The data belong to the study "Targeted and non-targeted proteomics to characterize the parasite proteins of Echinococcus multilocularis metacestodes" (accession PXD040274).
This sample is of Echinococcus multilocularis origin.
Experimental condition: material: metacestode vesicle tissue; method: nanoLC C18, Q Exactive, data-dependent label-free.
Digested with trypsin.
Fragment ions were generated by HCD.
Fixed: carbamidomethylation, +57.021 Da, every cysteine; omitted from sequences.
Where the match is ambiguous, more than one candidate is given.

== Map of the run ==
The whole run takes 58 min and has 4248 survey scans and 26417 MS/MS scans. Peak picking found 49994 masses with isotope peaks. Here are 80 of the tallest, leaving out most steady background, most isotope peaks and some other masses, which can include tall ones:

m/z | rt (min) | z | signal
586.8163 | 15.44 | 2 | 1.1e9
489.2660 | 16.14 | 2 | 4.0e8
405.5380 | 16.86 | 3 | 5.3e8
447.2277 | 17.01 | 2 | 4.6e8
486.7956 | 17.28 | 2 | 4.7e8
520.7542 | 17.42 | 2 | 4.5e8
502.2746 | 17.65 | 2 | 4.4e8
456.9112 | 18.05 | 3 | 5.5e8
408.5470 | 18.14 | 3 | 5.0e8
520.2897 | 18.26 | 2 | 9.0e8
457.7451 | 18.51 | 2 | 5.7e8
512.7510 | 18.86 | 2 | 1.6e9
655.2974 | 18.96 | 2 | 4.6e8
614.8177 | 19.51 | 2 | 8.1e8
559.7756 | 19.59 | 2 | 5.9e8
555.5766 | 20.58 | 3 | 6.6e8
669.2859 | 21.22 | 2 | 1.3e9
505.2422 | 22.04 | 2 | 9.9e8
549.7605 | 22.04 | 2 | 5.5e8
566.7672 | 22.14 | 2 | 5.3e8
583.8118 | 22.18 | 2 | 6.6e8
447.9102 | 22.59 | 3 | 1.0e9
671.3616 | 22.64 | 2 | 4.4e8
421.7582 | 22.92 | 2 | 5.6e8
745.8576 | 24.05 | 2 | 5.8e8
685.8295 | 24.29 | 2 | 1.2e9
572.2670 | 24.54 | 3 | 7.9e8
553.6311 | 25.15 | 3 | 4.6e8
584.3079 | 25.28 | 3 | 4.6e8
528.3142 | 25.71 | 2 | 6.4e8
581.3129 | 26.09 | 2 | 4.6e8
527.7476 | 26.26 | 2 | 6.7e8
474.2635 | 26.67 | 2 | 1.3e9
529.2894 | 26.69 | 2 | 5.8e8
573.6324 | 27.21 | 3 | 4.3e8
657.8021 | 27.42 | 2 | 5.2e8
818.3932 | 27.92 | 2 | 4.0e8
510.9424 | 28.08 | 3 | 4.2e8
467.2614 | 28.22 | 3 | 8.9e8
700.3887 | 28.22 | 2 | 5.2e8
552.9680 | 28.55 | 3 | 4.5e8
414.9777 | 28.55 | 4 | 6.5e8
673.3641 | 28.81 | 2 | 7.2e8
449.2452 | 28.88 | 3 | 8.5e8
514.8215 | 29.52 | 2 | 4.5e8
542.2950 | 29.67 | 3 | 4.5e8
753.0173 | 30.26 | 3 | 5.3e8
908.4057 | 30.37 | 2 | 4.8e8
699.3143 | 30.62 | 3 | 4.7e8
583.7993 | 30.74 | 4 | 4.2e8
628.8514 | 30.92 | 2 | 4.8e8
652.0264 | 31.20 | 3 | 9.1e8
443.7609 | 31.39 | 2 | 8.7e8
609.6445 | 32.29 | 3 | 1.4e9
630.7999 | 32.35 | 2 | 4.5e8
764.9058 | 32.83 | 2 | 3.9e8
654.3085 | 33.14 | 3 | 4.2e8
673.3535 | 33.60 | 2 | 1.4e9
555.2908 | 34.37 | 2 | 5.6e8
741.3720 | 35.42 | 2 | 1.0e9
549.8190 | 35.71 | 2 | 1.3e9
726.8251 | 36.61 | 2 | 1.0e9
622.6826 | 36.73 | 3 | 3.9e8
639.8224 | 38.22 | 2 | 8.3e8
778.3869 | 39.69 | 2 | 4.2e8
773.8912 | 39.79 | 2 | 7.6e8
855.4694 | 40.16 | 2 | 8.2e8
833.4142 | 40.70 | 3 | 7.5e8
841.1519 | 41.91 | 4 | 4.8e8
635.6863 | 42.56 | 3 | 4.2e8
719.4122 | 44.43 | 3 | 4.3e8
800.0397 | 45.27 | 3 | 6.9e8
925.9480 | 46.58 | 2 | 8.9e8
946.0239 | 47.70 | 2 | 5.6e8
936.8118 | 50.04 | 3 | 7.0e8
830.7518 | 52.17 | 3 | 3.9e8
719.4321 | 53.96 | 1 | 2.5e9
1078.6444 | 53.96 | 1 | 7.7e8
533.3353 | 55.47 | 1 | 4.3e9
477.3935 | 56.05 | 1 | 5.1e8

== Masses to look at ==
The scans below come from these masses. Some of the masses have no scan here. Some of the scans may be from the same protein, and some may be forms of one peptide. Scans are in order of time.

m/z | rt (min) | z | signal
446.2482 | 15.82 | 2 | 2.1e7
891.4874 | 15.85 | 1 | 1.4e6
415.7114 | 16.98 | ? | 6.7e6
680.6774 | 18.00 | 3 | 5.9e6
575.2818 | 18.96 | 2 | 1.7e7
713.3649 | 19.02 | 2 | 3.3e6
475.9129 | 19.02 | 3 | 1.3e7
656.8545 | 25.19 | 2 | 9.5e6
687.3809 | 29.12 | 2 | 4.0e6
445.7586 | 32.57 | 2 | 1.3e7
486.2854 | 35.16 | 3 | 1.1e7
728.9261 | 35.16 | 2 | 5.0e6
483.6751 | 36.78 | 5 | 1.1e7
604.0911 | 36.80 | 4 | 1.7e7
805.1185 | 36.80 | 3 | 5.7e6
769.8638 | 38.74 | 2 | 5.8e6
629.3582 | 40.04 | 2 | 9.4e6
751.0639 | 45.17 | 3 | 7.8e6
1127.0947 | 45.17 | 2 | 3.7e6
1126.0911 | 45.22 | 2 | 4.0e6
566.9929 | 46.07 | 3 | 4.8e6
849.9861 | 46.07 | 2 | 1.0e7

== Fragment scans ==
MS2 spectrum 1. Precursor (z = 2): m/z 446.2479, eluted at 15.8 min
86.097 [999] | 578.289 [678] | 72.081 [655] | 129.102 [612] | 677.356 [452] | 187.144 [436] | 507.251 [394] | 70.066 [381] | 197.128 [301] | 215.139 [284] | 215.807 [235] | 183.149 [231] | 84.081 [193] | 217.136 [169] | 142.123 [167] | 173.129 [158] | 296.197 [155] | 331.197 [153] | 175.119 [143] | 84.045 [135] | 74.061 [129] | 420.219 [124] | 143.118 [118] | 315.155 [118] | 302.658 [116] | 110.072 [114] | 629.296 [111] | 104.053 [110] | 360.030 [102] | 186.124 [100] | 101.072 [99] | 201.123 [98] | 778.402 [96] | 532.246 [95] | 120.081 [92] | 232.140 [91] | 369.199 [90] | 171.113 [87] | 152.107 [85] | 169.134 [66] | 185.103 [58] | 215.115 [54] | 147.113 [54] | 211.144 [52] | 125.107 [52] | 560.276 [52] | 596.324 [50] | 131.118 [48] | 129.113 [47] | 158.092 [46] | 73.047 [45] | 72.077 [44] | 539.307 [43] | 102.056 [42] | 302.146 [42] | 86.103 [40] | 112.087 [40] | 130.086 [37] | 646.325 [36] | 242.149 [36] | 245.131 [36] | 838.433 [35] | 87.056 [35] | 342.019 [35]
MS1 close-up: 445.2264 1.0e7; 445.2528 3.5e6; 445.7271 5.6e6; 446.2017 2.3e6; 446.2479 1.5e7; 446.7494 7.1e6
Suggested sequence: LTVASTSGR
Confidence in the match: confident, 99%
Assignments:
* 72.081 = V immonium
* 74.061 = T immonium
* 86.097 = L/I immonium
* 112.087 = R-17 immonium
* 129.113 = R immonium
* 143.118 = int(VA-28)
* 158.092 = y1-17
* 171.113 = int(VA)
* 173.129 = int(TV-28)
* 175.119 = y1
* 187.144 = a2
* 197.128 = b2-18
* 201.123 = int(TV)
* 215.115 = y2-17
* 215.139 = b2
* 232.140 = y2
* 296.197 = b3-18
* 302.146 = y3-17
* 420.219 = y4
* 507.251 = y5
* 560.276 = y6-18
* 578.289 = y6
* 677.356 = y7
* 778.402 = y8

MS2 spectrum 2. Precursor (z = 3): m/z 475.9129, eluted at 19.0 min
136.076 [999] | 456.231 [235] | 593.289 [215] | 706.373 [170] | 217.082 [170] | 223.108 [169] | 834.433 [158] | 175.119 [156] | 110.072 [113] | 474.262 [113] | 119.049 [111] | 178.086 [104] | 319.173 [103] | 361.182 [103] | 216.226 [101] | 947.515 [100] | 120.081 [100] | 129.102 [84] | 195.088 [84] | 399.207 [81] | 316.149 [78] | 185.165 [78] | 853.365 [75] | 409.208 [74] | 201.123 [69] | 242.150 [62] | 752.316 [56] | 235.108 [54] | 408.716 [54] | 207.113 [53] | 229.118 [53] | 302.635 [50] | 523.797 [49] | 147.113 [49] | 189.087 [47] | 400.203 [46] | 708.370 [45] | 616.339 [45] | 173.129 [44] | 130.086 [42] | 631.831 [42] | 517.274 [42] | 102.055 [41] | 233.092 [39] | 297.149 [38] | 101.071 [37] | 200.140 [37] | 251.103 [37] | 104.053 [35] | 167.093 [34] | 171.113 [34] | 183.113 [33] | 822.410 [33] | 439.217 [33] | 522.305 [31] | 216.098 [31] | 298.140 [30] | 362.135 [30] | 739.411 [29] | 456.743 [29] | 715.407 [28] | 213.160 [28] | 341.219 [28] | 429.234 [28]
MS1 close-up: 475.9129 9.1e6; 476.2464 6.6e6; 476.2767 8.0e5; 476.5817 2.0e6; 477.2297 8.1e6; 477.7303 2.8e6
Suggested sequence: YSEVLQLHHGSR
Confidence in the match: confident, 99%
Assignments:
* 101.071 = Q immonium
* 102.055 = E immonium
* 110.072 = H immonium
* 136.076 = Y immonium
* 167.093 = int(HG-28)
* 175.119 = y1
* 185.165 = int(VL-28)
* 189.087 = int(SE-28)
* 195.088 = int(HG)
* 201.123 = int(EV-28)
* 213.160 = int(VL)
* 217.082 = int(SE)
* 223.108 = a2
* 229.118 = int(EV)
* 233.092 = b2-18
* 242.150 = int(LQ)
* 251.103 = b2
* 297.149 = y5^2
* 298.140 = int(SEV-18)
* 316.149 = int(SEV)
* 319.173 = y3
* 341.219 = int(VLQ)
* 362.135 = b3-18
* 408.716 = y7-18^2
* 409.208 = y7-17^2
* 429.234 = int(SEVL)
* 456.231 = y4
* 474.262 = y8^2
* 523.797 = y9^2
* 593.289 = y5
* 631.831 = y11^2
* 706.373 = y6
* 834.433 = y7
* 947.515 = y8

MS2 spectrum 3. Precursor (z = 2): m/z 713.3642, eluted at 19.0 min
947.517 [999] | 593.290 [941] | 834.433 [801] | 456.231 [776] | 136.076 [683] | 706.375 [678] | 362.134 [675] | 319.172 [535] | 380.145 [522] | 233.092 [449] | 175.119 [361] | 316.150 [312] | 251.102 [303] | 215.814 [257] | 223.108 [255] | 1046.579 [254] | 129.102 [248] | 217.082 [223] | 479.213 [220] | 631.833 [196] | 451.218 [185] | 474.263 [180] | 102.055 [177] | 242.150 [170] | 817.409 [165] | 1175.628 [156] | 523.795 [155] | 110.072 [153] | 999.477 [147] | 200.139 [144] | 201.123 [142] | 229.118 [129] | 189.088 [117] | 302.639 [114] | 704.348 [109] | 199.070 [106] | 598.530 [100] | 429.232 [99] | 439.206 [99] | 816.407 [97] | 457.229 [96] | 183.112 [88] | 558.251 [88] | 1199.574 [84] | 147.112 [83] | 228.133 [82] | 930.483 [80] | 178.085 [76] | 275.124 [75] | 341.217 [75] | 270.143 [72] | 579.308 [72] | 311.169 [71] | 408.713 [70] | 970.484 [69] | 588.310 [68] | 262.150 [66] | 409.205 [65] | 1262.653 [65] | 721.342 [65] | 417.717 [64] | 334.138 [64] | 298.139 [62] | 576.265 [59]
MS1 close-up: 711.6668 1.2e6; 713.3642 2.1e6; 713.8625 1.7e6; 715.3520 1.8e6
The same neutral mass as scan 2, in a different charge state and at about the same time. Shared peaks include that scan's y4, y5, y6, y7, y8, y8^2, y9^2 and y11^2.
Suggested sequence: YSEVLQLHHGSR
Confidence in the match: confident, 99%
Assignments:
* 102.055 = E immonium
* 110.072 = H immonium
* 136.076 = Y immonium
* 175.119 = y1
* 189.088 = int(SE-28)
* 199.070 = int(SE-18)
* 201.123 = int(EV-28)
* 217.082 = int(SE)
* 223.108 = a2
* 229.118 = int(EV)
* 233.092 = b2-18
* 242.150 = int(LQ)
* 251.102 = b2
* 262.150 = y2
* 275.124 = int(HH)
* 298.139 = int(SEV-18)
* 316.150 = int(SEV)
* 319.172 = y3
* 341.217 = int(VLQ)
* 362.134 = b3-18
* 380.145 = b3
* 408.713 = y7-18^2
* 409.205 = y7-17^2
* 417.717 = y7^2
* 429.232 = int(SEVL)
* 439.206 = y4-17
* 451.218 = a4
* 456.231 = y4
* 474.263 = y8^2
* 479.213 = b4
* 523.795 = y9^2
* 576.265 = y5-17
* 579.308 = y10-18^2
* 593.290 = y5
* 631.833 = y11^2
* 706.375 = y6
* 816.407 = b7-17
* 817.409 = y7-17
* 834.433 = y7
* 930.483 = y8-17
* 947.517 = y8
* 1046.579 = y9
* 1175.628 = y10
* 1262.653 = y11

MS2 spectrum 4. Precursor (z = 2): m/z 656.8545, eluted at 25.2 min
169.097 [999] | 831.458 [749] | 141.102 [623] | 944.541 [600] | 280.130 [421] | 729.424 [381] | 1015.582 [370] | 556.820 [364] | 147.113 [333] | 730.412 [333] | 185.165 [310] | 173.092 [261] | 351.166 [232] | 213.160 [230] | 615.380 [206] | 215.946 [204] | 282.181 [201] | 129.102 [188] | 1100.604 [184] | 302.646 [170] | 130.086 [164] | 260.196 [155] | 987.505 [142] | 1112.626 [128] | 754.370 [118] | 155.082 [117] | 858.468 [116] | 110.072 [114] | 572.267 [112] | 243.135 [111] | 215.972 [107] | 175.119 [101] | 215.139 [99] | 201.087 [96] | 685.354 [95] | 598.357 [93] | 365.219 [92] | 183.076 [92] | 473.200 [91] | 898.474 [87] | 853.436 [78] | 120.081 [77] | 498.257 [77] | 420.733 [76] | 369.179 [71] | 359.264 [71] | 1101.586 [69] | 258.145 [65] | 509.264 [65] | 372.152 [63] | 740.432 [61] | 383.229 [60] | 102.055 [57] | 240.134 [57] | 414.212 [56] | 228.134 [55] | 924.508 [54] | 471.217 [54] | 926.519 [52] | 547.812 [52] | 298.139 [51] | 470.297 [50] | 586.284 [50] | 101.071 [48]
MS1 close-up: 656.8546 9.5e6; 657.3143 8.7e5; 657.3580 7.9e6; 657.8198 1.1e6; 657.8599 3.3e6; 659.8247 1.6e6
Suggested sequence: EAPALTDQQVIK
Confidence in the match: probable, 90%
Assignments:
* 101.071 = Q immonium
* 102.055 = a1
* 129.102 = y1-18
* 130.086 = y1-17
* 141.102 = int(AP-28)
* 147.113 = y1
* 169.097 = int(AP)
* 173.092 = a2
* 183.076 = b2-18
* 185.165 = int(VI-28)
* 201.087 = b2
* 213.160 = int(VI)
* 215.139 = int(LT)
* 228.134 = int(QV)
* 240.134 = int(APA)
* 260.196 = y2
* 280.130 = b3-18
* 282.181 = int(PAL)
* 298.139 = b3
* 351.166 = b4-18
* 359.264 = y3
* 369.179 = b4
* 372.152 = int(DQQ)
* 383.229 = int(PALT)
* 470.297 = y4-17
* 471.217 = int(DQQV)
* 473.200 = int(TDQQ)
* 498.257 = int(PALTD)
* 547.812 = y10-18^2
* 556.820 = y10^2
* 598.357 = y5-17
* 615.380 = y5
* 730.412 = y6
* 831.458 = y7
* 926.519 = y8-18
* 944.541 = y8
* 1015.582 = y9
* 1112.626 = y10

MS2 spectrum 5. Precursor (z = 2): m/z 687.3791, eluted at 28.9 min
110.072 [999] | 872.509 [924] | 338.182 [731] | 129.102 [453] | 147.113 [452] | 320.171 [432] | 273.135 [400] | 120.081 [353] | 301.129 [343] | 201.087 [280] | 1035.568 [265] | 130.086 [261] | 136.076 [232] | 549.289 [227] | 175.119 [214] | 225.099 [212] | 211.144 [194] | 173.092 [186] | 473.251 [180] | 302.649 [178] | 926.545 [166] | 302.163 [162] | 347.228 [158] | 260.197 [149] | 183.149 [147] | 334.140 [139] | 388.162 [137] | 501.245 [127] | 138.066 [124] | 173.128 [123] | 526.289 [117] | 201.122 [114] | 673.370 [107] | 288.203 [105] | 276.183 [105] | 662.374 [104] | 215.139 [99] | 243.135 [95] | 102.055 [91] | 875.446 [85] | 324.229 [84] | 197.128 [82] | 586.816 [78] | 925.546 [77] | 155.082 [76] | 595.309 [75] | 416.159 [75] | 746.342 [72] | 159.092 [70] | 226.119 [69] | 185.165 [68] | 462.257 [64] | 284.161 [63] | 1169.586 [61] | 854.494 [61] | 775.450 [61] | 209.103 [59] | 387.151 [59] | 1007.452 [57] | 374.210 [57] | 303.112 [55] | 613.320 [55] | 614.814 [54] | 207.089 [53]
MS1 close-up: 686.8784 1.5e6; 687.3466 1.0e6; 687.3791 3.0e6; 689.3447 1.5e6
Suggested sequence: LSHYPLISDSLK at M+1
Confidence in the match: probable, 90%
Assignments:
* 110.072 = H immonium
* 129.102 = y1-18
* 130.086 = y1-17
* 136.076 = Y immonium
* 147.113 = y1
* 173.128 = a2
* 183.149 = int(PL-28)
* 201.122 = b2
* 207.089 = int(SH-18)
* 211.144 = int(PL)
* 225.099 = int(SH)
* 260.197 = y2
* 273.135 = int(HY-28)
* 301.129 = int(HY)
* 320.171 = b3-18
* 324.229 = int(PLI)
* 338.182 = b3
* 347.228 = y3
* 388.162 = int(SHY)
* 462.257 = y4
* 473.251 = a4
* 501.245 = b4
* 526.289 = int(PLISD)
* 549.289 = y5
* 586.816 = y10^2
* 613.320 = int(PLISDS)
* 662.374 = y6
* 775.450 = y7
* 854.494 = y8-18
* 872.509 = y8
* 1035.568 = y9

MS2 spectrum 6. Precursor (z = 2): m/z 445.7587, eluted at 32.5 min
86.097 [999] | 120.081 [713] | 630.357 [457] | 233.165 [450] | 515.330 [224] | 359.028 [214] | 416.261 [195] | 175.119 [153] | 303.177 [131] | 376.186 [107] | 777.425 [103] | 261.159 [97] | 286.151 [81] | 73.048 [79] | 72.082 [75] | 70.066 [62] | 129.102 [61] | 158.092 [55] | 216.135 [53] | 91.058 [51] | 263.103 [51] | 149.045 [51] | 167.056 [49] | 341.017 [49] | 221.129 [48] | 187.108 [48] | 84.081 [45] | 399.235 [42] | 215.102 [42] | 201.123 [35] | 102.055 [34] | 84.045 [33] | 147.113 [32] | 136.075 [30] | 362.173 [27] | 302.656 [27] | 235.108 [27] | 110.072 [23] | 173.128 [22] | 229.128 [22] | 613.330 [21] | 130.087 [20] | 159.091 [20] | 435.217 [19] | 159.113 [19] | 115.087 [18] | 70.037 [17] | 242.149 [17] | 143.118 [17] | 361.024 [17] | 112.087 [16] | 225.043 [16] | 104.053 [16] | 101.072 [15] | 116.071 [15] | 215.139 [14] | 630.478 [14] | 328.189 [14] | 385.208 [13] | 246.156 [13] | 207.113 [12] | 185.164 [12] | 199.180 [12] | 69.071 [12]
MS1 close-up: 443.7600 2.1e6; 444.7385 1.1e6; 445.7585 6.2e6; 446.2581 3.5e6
Suggested sequence: LFDVLGAR
Confidence in the match: confident, 99%
Assignments:
* 72.082 = V immonium
* 86.097 = L/I immonium
* 112.087 = R-17 immonium
* 120.081 = F immonium
* 158.092 = y1-17
* 175.119 = y1
* 187.108 = int(DV-28)
* 215.102 = int(DV)
* 229.128 = y2-17
* 233.165 = a2
* 235.108 = int(FD-28)
* 242.149 = int(LGA)
* 246.156 = y2
* 261.159 = b2
* 263.103 = int(FD)
* 286.151 = y3-17
* 303.177 = y3
* 328.189 = int(DVL)
* 362.173 = int(FDV)
* 376.186 = b3
* 385.208 = int(DVLG)
* 399.235 = y4-17
* 416.261 = y4
* 515.330 = y5
* 613.330 = y6-17
* 630.357 = y6
* 777.425 = y7

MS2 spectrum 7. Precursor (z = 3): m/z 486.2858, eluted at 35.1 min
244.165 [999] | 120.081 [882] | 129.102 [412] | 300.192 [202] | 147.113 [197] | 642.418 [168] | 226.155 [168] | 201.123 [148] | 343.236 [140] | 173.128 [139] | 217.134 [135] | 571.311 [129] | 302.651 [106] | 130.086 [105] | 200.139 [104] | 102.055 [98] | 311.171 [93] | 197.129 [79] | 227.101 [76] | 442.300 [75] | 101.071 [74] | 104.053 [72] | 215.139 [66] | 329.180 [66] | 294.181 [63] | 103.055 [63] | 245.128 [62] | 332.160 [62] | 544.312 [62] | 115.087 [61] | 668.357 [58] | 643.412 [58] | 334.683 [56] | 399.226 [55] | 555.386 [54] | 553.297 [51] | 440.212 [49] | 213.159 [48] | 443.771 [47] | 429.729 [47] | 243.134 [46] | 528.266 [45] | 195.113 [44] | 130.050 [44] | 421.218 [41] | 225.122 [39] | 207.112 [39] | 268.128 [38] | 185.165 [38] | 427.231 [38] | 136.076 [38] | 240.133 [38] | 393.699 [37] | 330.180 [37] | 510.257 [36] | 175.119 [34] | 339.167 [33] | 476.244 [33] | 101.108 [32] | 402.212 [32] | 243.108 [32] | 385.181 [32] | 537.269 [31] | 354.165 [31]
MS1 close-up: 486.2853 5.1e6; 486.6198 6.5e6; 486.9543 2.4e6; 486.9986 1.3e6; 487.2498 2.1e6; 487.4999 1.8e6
Suggested sequence: AKELEPFSLVVPK
Confidence in the match: confident, 99%
Assignments:
* 101.108 = K immonium
* 102.055 = E immonium
* 120.081 = F immonium
* 129.102 = y1-18
* 130.086 = y1-17
* 147.113 = y1
* 173.128 = int(SL-28)
* 185.165 = int(LV-28)
* 197.129 = int(VP)
* 200.139 = b2
* 201.123 = int(SL)
* 213.159 = int(LV)
* 215.139 = int(EL-28)
* 217.134 = int(PF-28)
* 225.122 = int(EL-18)
* 226.155 = y2-18
* 227.101 = int(EP)
* 243.134 = int(EL)
* 244.165 = y2
* 245.128 = int(PF)
* 300.192 = int(SLV)
* 311.171 = b3-18
* 329.180 = b3
* 332.160 = int(PFS)
* 334.683 = b6^2
* 343.236 = y3
* 442.300 = y4
* 443.771 = y8^2
* 544.312 = int(PFSLV)
* 553.297 = b5-18
* 555.386 = y5
* 571.311 = b5
* 642.418 = y6
* 668.357 = b6

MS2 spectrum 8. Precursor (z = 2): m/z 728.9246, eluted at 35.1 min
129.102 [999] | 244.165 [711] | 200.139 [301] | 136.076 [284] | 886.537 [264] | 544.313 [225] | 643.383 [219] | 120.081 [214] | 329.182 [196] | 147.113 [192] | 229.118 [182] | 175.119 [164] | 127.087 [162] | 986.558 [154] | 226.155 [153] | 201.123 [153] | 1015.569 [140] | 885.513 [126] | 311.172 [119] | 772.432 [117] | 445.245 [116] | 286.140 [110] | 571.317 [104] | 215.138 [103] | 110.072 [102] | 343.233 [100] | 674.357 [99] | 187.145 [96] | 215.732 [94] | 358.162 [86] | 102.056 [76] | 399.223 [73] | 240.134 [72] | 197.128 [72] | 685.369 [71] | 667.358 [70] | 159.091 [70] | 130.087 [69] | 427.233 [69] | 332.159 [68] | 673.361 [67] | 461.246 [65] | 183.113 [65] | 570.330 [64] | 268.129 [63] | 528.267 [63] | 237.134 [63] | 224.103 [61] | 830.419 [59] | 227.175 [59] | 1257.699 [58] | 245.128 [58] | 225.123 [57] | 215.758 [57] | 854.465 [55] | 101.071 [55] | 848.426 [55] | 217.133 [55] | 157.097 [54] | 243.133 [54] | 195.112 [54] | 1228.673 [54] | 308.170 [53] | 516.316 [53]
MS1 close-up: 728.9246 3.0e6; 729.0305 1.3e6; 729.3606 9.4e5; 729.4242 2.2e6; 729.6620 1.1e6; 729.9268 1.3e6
The same neutral mass as scan 7, in a different charge state and at about the same time. The peaks in common include scan 7's b2, b3, y1, y2 and y3.
Suggested sequence: AKELEPFSLVVPK
Confidence in the match: confident, 99%
Assignments:
* 102.056 = E immonium
* 120.081 = F immonium
* 129.102 = y1-18
* 130.087 = y1-17
* 147.113 = y1
* 183.113 = b2-17
* 200.139 = b2
* 226.155 = y2-18
* 244.165 = y2
* 311.172 = b3-18
* 329.182 = b3
* 332.159 = int(PFS)
* 343.233 = y3
* 445.245 = int(PFSL)
* 544.313 = int(PFSLV)
* 643.383 = int(PFSLVV)
* 886.537 = y8
* 1257.699 = y11

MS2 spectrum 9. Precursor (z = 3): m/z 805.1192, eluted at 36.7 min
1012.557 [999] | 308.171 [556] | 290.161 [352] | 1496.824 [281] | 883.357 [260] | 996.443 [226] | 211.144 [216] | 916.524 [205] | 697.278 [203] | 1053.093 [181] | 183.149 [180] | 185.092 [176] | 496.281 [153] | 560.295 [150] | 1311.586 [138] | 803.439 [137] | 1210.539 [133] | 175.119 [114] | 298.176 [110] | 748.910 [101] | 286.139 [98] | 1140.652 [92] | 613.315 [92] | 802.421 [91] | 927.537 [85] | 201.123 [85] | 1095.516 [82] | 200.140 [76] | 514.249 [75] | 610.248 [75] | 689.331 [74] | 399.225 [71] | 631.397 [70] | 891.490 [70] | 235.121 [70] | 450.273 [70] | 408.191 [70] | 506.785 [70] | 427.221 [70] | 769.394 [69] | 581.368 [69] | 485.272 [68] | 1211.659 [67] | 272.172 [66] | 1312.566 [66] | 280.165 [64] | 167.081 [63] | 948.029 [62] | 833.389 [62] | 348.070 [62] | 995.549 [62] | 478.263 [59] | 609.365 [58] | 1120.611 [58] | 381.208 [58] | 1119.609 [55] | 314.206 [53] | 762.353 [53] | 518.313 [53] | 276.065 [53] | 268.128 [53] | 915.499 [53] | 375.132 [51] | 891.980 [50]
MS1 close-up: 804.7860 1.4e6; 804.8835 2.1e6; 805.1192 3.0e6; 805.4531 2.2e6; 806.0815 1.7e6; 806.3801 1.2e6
Suggested sequence: AVHPLIGDLPSTAKPLLEHTFR at M+1
Confidence in the match: confident, 99%
Assignments:
* 167.081 = int(PS-18)
* 175.119 = y1
* 183.149 = int(PL-28)
* 185.092 = int(PS)
* 200.140 = int(AK)
* 211.144 = int(PL)
* 235.121 = int(HP)
* 280.165 = int(LPS-18)
* 286.139 = int(IGD)
* 290.161 = b3-18
* 298.176 = int(LPS)
* 308.171 = b3
* 399.225 = int(LIGD)
* 485.272 = int(PSTAK)
* 506.785 = y8^2
* 518.313 = b5
* 560.295 = y4
* 609.365 = int(PLIGDL)
* 631.397 = b6
* 689.331 = y5
* 748.910 = y13^2
* 802.421 = y6
* 803.439 = b8
* 891.490 = y16^2
* 915.499 = y7
* 916.524 = b9
* 948.029 = y17^2
* 995.549 = b19^2
* 1012.557 = y8
* 1053.093 = y19^2
* 1119.609 = b21^2
* 1140.652 = y9
* 1496.824 = y13

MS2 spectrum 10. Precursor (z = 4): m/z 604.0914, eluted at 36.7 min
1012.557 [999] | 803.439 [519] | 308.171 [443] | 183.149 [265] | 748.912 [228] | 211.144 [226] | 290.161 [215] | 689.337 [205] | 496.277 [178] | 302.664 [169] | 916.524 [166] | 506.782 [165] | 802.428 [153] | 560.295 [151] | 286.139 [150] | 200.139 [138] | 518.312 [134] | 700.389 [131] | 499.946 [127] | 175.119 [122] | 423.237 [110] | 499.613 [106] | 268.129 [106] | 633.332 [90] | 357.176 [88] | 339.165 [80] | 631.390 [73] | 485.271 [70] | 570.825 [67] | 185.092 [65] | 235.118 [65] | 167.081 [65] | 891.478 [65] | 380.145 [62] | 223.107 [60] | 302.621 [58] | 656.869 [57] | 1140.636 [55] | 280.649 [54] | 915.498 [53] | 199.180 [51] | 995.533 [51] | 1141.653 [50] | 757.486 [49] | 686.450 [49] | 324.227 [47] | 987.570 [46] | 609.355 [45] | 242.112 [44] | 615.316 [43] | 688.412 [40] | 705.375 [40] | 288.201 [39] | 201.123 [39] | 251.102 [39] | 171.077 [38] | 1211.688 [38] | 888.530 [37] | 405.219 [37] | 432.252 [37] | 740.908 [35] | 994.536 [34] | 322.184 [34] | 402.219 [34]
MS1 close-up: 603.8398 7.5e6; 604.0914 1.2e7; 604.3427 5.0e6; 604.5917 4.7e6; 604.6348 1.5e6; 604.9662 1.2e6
Suggested sequence: AVHPLIGDLPSTAKPLLEHTFR at M+1
Confidence in the match: confident, 99%
Assignments:
* 167.081 = int(PS-18)
* 175.119 = y1
* 183.149 = int(PL-28)
* 185.092 = int(PS)
* 200.139 = int(AK)
* 211.144 = int(PL)
* 235.118 = int(HP)
* 280.649 = y4^2
* 286.139 = int(IGD)
* 290.161 = b3-18
* 308.171 = b3
* 322.184 = y2
* 324.227 = int(PLI)
* 357.176 = int(PSTA)
* 402.219 = b8^2
* 405.219 = b4
* 423.237 = y3
* 485.271 = int(PSTAK)
* 496.277 = int(PLIGD)
* 499.613 = y13^3
* 499.946 = b15^3
* 506.782 = y8^2
* 518.312 = b5
* 560.295 = y4
* 570.825 = y9^2
* 609.355 = int(PLIGDL)
* 631.390 = b6
* 656.869 = y11^2
* 688.412 = b7
* 689.337 = y5
* 700.389 = y12^2
* 740.908 = b15-17^2
* 748.912 = y13^2
* 802.428 = y6
* 803.439 = b8
* 888.530 = a9
* 891.478 = y16^2
* 915.498 = y7
* 916.524 = b9
* 994.536 = y8-18
* 995.533 = y8-17
* 1012.557 = y8
* 1140.636 = y9
* 1211.688 = y10

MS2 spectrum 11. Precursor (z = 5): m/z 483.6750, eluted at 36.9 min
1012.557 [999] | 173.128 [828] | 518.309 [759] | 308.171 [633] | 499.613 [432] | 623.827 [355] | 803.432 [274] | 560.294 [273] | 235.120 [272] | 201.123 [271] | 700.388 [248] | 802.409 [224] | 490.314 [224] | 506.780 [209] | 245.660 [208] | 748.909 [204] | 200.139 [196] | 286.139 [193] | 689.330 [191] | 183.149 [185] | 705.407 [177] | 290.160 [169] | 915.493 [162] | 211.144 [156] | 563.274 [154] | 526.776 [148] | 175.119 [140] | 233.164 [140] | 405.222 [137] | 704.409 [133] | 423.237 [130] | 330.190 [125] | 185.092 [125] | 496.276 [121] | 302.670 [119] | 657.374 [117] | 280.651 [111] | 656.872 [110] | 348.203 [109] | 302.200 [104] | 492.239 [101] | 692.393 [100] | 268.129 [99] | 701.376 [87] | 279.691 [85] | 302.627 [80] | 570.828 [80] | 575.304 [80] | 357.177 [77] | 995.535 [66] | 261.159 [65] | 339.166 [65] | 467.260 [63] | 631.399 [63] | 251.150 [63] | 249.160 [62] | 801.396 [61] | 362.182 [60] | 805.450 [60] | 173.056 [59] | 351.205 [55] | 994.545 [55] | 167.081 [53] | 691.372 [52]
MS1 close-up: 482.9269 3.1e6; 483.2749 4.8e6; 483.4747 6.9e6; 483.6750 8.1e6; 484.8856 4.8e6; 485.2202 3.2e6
Suggested sequence: AVHPLIGDLPSTAKPLLEHTFR at M+2
Confidence in the match: confident, 99%
Assignments:
* 167.081 = int(PS-18)
* 173.056 = int(GD)
* 175.119 = y1
* 183.149 = int(PL-28)
* 185.092 = int(PS)
* 200.139 = int(AK)
* 211.144 = int(PL)
* 235.120 = int(HP)
* 280.651 = y4^2
* 286.139 = int(IGD)
* 290.160 = b3-18
* 308.171 = b3
* 348.203 = int(HPL)
* 357.177 = int(PSTA)
* 405.222 = b4
* 423.237 = y3
* 467.260 = y12^3
* 490.314 = a5
* 496.276 = int(PLIGD)
* 499.613 = y13^3
* 506.780 = y8^2
* 518.309 = b5
* 560.294 = y4
* 570.828 = y9^2
* 631.399 = b6
* 656.872 = y11^2
* 657.374 = y11^2+i
* 689.330 = y5
* 691.372 = y12-18^2
* 692.393 = b14-17^2
* 700.388 = y12^2
* 748.909 = y13^2
* 802.409 = y6
* 803.432 = b8
* 805.450 = y14^2
* 915.493 = y7
* 994.545 = y8-18
* 995.535 = y8-17
* 1012.557 = y8

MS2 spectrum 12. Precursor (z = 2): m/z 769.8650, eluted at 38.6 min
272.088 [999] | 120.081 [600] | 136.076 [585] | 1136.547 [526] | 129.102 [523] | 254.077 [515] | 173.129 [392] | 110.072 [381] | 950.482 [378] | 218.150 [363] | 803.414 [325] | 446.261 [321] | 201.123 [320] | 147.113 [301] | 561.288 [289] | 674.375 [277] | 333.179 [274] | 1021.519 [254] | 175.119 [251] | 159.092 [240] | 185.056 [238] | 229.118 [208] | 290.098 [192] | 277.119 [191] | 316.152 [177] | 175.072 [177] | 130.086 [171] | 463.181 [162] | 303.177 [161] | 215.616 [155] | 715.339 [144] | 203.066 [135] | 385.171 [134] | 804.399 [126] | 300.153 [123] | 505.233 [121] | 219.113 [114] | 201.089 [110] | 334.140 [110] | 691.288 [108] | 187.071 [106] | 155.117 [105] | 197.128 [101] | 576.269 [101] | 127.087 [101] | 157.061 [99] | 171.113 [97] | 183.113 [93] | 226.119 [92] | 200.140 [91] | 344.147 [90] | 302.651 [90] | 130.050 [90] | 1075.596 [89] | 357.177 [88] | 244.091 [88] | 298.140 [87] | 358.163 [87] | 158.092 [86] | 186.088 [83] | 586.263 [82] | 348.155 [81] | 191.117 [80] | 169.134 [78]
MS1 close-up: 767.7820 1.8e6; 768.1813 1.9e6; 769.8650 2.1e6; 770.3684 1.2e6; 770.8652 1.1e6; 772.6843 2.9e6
Suggested sequence: DSSIDAFELDLDAK
Confidence in the match: confident, 99%
Assignments:
* 120.081 = F immonium
* 129.102 = y1-18
* 130.086 = y1-17
* 147.113 = y1
* 175.072 = a2
* 185.056 = b2-18
* 187.071 = int(DA)
* 191.117 = int(AF-28)
* 200.140 = y2-18
* 201.123 = y2-17
* 203.066 = b2
* 218.150 = y2
* 219.113 = int(AF)
* 229.118 = int(ID)
* 272.088 = b3-18
* 277.119 = int(FE)
* 290.098 = b3
* 300.153 = int(IDA)
* 316.152 = y3-17
* 333.179 = y3
* 334.140 = int(DAF)
* 344.147 = int(DLD)
* 348.155 = int(AFE)
* 358.163 = int(ELD)
* 385.171 = b4-18
* 446.261 = y4
* 463.181 = int(DAFE)
* 505.233 = int(FELD)
* 561.288 = y5
* 674.375 = y6
* 803.414 = y7
* 950.482 = y8
* 1021.519 = y9
* 1136.547 = y10

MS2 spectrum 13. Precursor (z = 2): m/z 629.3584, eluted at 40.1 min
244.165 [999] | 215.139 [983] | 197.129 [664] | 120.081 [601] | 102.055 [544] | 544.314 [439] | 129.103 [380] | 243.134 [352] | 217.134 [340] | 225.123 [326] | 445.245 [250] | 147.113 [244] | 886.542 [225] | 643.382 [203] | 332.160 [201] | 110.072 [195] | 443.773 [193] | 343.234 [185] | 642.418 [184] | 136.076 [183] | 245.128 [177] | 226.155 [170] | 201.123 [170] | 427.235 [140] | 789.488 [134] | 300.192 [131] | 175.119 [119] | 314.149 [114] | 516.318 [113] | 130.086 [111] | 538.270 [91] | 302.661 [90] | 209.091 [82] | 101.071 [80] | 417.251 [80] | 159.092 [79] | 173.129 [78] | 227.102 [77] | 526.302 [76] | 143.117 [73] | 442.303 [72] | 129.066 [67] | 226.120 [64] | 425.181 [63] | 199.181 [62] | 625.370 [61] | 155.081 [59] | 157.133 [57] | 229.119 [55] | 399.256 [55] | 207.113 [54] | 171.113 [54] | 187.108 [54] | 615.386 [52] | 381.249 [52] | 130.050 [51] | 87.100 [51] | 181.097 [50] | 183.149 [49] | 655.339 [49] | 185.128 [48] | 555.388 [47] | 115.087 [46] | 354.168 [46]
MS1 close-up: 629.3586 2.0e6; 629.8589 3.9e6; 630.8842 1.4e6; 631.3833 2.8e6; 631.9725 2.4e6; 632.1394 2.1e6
Relative to scan 8, the neutral mass is about 199.13 Da lighter. Recurring here: scan 8's y1, y2, y3 and y8.
Suggested sequence: ELEPFSLVVPK
Confidence in the match: confident, 99%
Assignments:
* 102.055 = a1
* 120.081 = F immonium
* 129.103 = y1-18
* 130.086 = y1-17
* 147.113 = y1
* 173.129 = int(SL-28)
* 197.129 = int(VP)
* 201.123 = int(SL)
* 209.091 = int(EP-18)
* 215.139 = a2
* 217.134 = int(PF-28)
* 225.123 = b2-18
* 226.155 = y2-18
* 227.102 = int(EP)
* 243.134 = b2
* 244.165 = y2
* 245.128 = int(PF)
* 300.192 = int(SLV)
* 314.149 = int(PFS-18)
* 332.160 = int(PFS)
* 343.234 = y3
* 354.168 = b3-18
* 442.303 = y4
* 443.773 = y8^2
* 445.245 = int(PFSL)
* 544.314 = int(PFSLV)
* 555.388 = y5
* 642.418 = y6
* 643.382 = int(PFSLVV)
* 789.488 = y7
* 886.542 = y8

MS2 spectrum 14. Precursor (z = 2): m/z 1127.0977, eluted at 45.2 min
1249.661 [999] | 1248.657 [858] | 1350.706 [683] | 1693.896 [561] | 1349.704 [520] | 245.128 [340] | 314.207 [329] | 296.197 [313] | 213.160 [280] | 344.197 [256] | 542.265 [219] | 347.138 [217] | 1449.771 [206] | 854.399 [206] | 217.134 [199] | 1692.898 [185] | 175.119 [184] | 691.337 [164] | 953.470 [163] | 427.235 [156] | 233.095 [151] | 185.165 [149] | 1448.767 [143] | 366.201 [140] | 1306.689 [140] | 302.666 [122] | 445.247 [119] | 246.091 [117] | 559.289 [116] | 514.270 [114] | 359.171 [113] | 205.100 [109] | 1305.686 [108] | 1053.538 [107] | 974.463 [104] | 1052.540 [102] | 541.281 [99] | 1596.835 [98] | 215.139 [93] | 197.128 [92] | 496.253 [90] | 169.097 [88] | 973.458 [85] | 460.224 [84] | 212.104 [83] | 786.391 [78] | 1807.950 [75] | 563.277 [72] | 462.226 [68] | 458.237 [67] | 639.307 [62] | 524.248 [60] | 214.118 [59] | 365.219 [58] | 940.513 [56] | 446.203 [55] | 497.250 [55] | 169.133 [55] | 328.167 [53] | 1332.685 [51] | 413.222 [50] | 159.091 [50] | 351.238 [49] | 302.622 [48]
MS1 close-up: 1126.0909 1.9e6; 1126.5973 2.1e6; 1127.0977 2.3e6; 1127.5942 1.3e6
Suggested sequence: VLTMNPFVTPVVVYGATASER at M+2
Confidence in the match: confident, 99%
Assignments:
* 169.133 = int(PV-28)
* 175.119 = y1
* 185.165 = a2
* 197.128 = int(PV)
* 205.100 = int(TM-28)
* 212.104 = int(NP)
* 213.160 = b2
* 215.139 = int(LT)
* 217.134 = int(PF-28)
* 233.095 = int(TM)
* 245.128 = int(PF)
* 246.091 = int(MN)
* 296.197 = b3-18
* 314.207 = b3
* 344.197 = int(PFV)
* 347.138 = int(TMN)
* 359.171 = int(NPF)
* 427.235 = b4-18
* 445.247 = b4
* 458.237 = int(NPFV)
* 460.224 = int(LTMN)
* 462.226 = y4
* 541.281 = b5-18
* 542.265 = b5-17
* 559.289 = b5
* 563.277 = y5
* 691.337 = y7
* 786.391 = b7-17
* 854.399 = y8
* 953.470 = y9
* 1052.540 = y10
* 1053.538 = y10+i
* 1248.657 = y12
* 1249.661 = y12+i
* 1332.685 = y13-17
* 1349.704 = y13
* 1350.706 = y13+i
* 1448.767 = y14
* 1449.771 = y14+i
* 1692.898 = y16
* 1693.896 = y16+i

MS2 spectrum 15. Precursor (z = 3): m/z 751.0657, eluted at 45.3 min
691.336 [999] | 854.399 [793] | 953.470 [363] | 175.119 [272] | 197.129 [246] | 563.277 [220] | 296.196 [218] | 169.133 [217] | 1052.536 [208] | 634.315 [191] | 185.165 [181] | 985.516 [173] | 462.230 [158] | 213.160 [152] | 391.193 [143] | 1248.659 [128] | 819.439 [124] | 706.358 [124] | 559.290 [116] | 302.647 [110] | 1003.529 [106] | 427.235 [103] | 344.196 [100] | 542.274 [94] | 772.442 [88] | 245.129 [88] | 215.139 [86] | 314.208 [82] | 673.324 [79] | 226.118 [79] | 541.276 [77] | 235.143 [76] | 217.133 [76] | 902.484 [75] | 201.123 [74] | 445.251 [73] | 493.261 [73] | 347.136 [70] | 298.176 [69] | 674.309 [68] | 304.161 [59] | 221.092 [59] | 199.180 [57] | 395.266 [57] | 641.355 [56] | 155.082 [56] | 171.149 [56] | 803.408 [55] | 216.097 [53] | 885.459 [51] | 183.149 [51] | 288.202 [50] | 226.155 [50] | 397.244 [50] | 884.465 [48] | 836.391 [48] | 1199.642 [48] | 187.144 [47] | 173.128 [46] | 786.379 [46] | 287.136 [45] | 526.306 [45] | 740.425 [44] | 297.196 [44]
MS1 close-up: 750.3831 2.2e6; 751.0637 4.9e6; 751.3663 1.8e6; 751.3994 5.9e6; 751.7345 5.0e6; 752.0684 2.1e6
Suggested sequence: VLTMNPFVTPVVVYGATASER
Confidence in the match: confident, 99%
Assignments:
* 169.133 = int(PV-28)
* 173.128 = int(VT-28)
* 175.119 = y1
* 185.165 = a2
* 187.144 = int(LT-28)
* 197.129 = int(PV)
* 201.123 = int(VT)
* 213.160 = b2
* 215.139 = int(LT)
* 217.133 = int(PF-28)
* 221.092 = int(YG)
* 245.129 = int(PF)
* 287.136 = y2-17
* 296.196 = b3-18
* 298.176 = int(VTP)
* 304.161 = y2
* 314.208 = b3
* 344.196 = int(PFV)
* 347.136 = int(TMN)
* 391.193 = y3
* 395.266 = int(PVVV)
* 397.244 = int(VTPV)
* 427.235 = b4-18
* 445.251 = b4
* 462.230 = y4
* 541.276 = b5-18
* 559.290 = b5
* 563.277 = y5
* 634.315 = y6
* 673.324 = y7-18
* 674.309 = y7-17
* 691.336 = y7
* 786.379 = b7-17
* 803.408 = b7
* 836.391 = y8-18
* 854.399 = y8
* 884.465 = b8-18
* 885.459 = b8-17
* 902.484 = b8
* 953.470 = y9
* 985.516 = b9-18
* 1003.529 = b9
* 1052.536 = y10
* 1199.642 = b11
* 1248.659 = y12

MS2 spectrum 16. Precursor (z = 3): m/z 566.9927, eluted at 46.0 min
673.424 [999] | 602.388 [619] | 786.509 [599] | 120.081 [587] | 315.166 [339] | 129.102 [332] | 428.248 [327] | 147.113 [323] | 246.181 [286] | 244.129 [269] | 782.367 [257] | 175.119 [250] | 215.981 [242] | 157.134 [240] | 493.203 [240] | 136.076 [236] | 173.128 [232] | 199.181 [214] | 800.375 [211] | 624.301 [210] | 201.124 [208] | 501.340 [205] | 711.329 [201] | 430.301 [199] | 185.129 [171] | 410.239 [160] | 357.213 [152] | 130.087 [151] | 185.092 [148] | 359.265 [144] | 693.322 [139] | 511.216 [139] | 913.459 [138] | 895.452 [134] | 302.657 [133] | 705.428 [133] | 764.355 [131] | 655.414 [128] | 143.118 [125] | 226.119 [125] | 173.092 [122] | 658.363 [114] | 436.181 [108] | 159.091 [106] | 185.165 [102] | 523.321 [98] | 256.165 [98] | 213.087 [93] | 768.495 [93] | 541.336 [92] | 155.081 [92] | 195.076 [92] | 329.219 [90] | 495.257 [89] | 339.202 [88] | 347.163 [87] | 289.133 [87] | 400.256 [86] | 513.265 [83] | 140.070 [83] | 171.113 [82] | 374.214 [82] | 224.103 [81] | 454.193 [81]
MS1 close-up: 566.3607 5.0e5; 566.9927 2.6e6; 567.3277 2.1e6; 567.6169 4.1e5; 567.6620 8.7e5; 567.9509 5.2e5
Suggested sequence: ETGPSGLSAILATAAIVK
Confidence in the match: confident, 99%
Assignments:
* 129.102 = y1-18
* 130.087 = y1-17
* 143.118 = int(GL-28)
* 147.113 = y1
* 155.081 = int(GP)
* 157.134 = int(AI-28)
* 171.113 = int(GL)
* 173.092 = int(AT)
* 173.128 = int(LS-28)
* 185.092 = int(PS)
* 185.129 = int(AI)
* 201.124 = int(LS)
* 213.087 = b2-18
* 226.119 = int(ATA-18)
* 244.129 = int(ATA)
* 246.181 = y2
* 256.165 = int(AAI)
* 315.166 = int(ATAA)
* 357.213 = int(LATA)
* 359.265 = y3
* 430.301 = y4
* 454.193 = b5-18
* 501.340 = y5
* 511.216 = b6-18
* 513.265 = int(PSGLSA)
* 602.388 = y6
* 624.301 = b7-18
* 655.414 = y7-18
* 673.424 = y7
* 711.329 = b8-18
* 768.495 = y8-18
* 782.367 = b9-18
* 786.509 = y8
* 800.375 = b9
* 895.452 = b10-18
* 913.459 = b10

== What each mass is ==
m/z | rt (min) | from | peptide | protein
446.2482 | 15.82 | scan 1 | LTVASTSGR | Dolichyl-diphosphooligosaccharide--protein glycosyltransferase subunit 2 (A0A068Y2B5)
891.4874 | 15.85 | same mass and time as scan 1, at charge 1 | LTVASTSGR | Dolichyl-diphosphooligosaccharide--protein glycosyltransferase subunit 2 (A0A068Y2B5)
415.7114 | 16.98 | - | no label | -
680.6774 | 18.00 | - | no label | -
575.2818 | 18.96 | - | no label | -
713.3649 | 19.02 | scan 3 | YSEVLQLHHGSR | Dolichyl-diphosphooligosaccharide--protein glycosyltransferase subunit 2 (A0A068Y2B5)
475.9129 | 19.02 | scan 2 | YSEVLQLHHGSR | Dolichyl-diphosphooligosaccharide--protein glycosyltransferase subunit 2 (A0A068Y2B5)
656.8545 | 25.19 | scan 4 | EAPALTDQQVIK | Dolichyl-diphosphooligosaccharide--protein glycosyltransferase subunit 2 (A0A068Y2B5)
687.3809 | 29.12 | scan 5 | LSHYPLISDSLK at M+1 | Sj ts4 protein (A0A068XWY5)
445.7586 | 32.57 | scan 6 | LFDVLGAR | Dolichyl-diphosphooligosaccharide--protein glycosyltransferase subunit 2 (A0A068Y2B5)
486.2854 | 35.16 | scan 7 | AKELEPFSLVVPK | Dolichyl-diphosphooligosaccharide--protein glycosyltransferase subunit 2 (A0A068Y2B5)
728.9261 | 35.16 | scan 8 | AKELEPFSLVVPK | Dolichyl-diphosphooligosaccharide--protein glycosyltransferase subunit 2 (A0A068Y2B5)
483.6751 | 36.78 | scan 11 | AVHPLIGDLPSTAKPLLEHTFR at M+2 | Dolichyl-diphosphooligosaccharide--protein glycosyltransferase subunit 2 (A0A068Y2B5)
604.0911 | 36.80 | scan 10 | AVHPLIGDLPSTAKPLLEHTFR at M+1 | Dolichyl-diphosphooligosaccharide--protein glycosyltransferase subunit 2 (A0A068Y2B5)
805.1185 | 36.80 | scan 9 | AVHPLIGDLPSTAKPLLEHTFR at M+1 | Dolichyl-diphosphooligosaccharide--protein glycosyltransferase subunit 2 (A0A068Y2B5)
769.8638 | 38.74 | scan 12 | DSSIDAFELDLDAK | Dolichyl-diphosphooligosaccharide--protein glycosyltransferase subunit 2 (A0A068Y2B5)
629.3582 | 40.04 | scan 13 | ELEPFSLVVPK | Dolichyl-diphosphooligosaccharide--protein glycosyltransferase subunit 2 (A0A068Y2B5)
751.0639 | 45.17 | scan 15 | VLTMNPFVTPVVVYGATASER | Dolichyl-diphosphooligosaccharide--protein glycosyltransferase subunit 2 (A0A068Y2B5)
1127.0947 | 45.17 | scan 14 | VLTMNPFVTPVVVYGATASER at M+2 | Dolichyl-diphosphooligosaccharide--protein glycosyltransferase subunit 2 (A0A068Y2B5)
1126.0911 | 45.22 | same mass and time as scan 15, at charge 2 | VLTMNPFVTPVVVYGATASER | Dolichyl-diphosphooligosaccharide--protein glycosyltransferase subunit 2 (A0A068Y2B5)
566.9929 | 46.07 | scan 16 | ETGPSGLSAILATAAIVK | Dolichyl-diphosphooligosaccharide--protein glycosyltransferase subunit 2 (A0A068Y2B5)
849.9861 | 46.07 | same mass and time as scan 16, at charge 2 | ETGPSGLSAILATAAIVK | Dolichyl-diphosphooligosaccharide--protein glycosyltransferase subunit 2 (A0A068Y2B5)

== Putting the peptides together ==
- Scans 1, 2, 3, 4, 6, 7, 8, 9, 10, 11, 12, 13, 14, 15 and 16: 10 peptides of Dolichyl-diphosphooligosaccharide--protein glycosyltransferase subunit 2 (EmuJ_000365000, A0A068Y2B5). These scans cover residues 157-174, 178-190, 228-239, 265-285, 303-310, 345-358, 429-440, 559-567 and 570-591 of its 693 residues.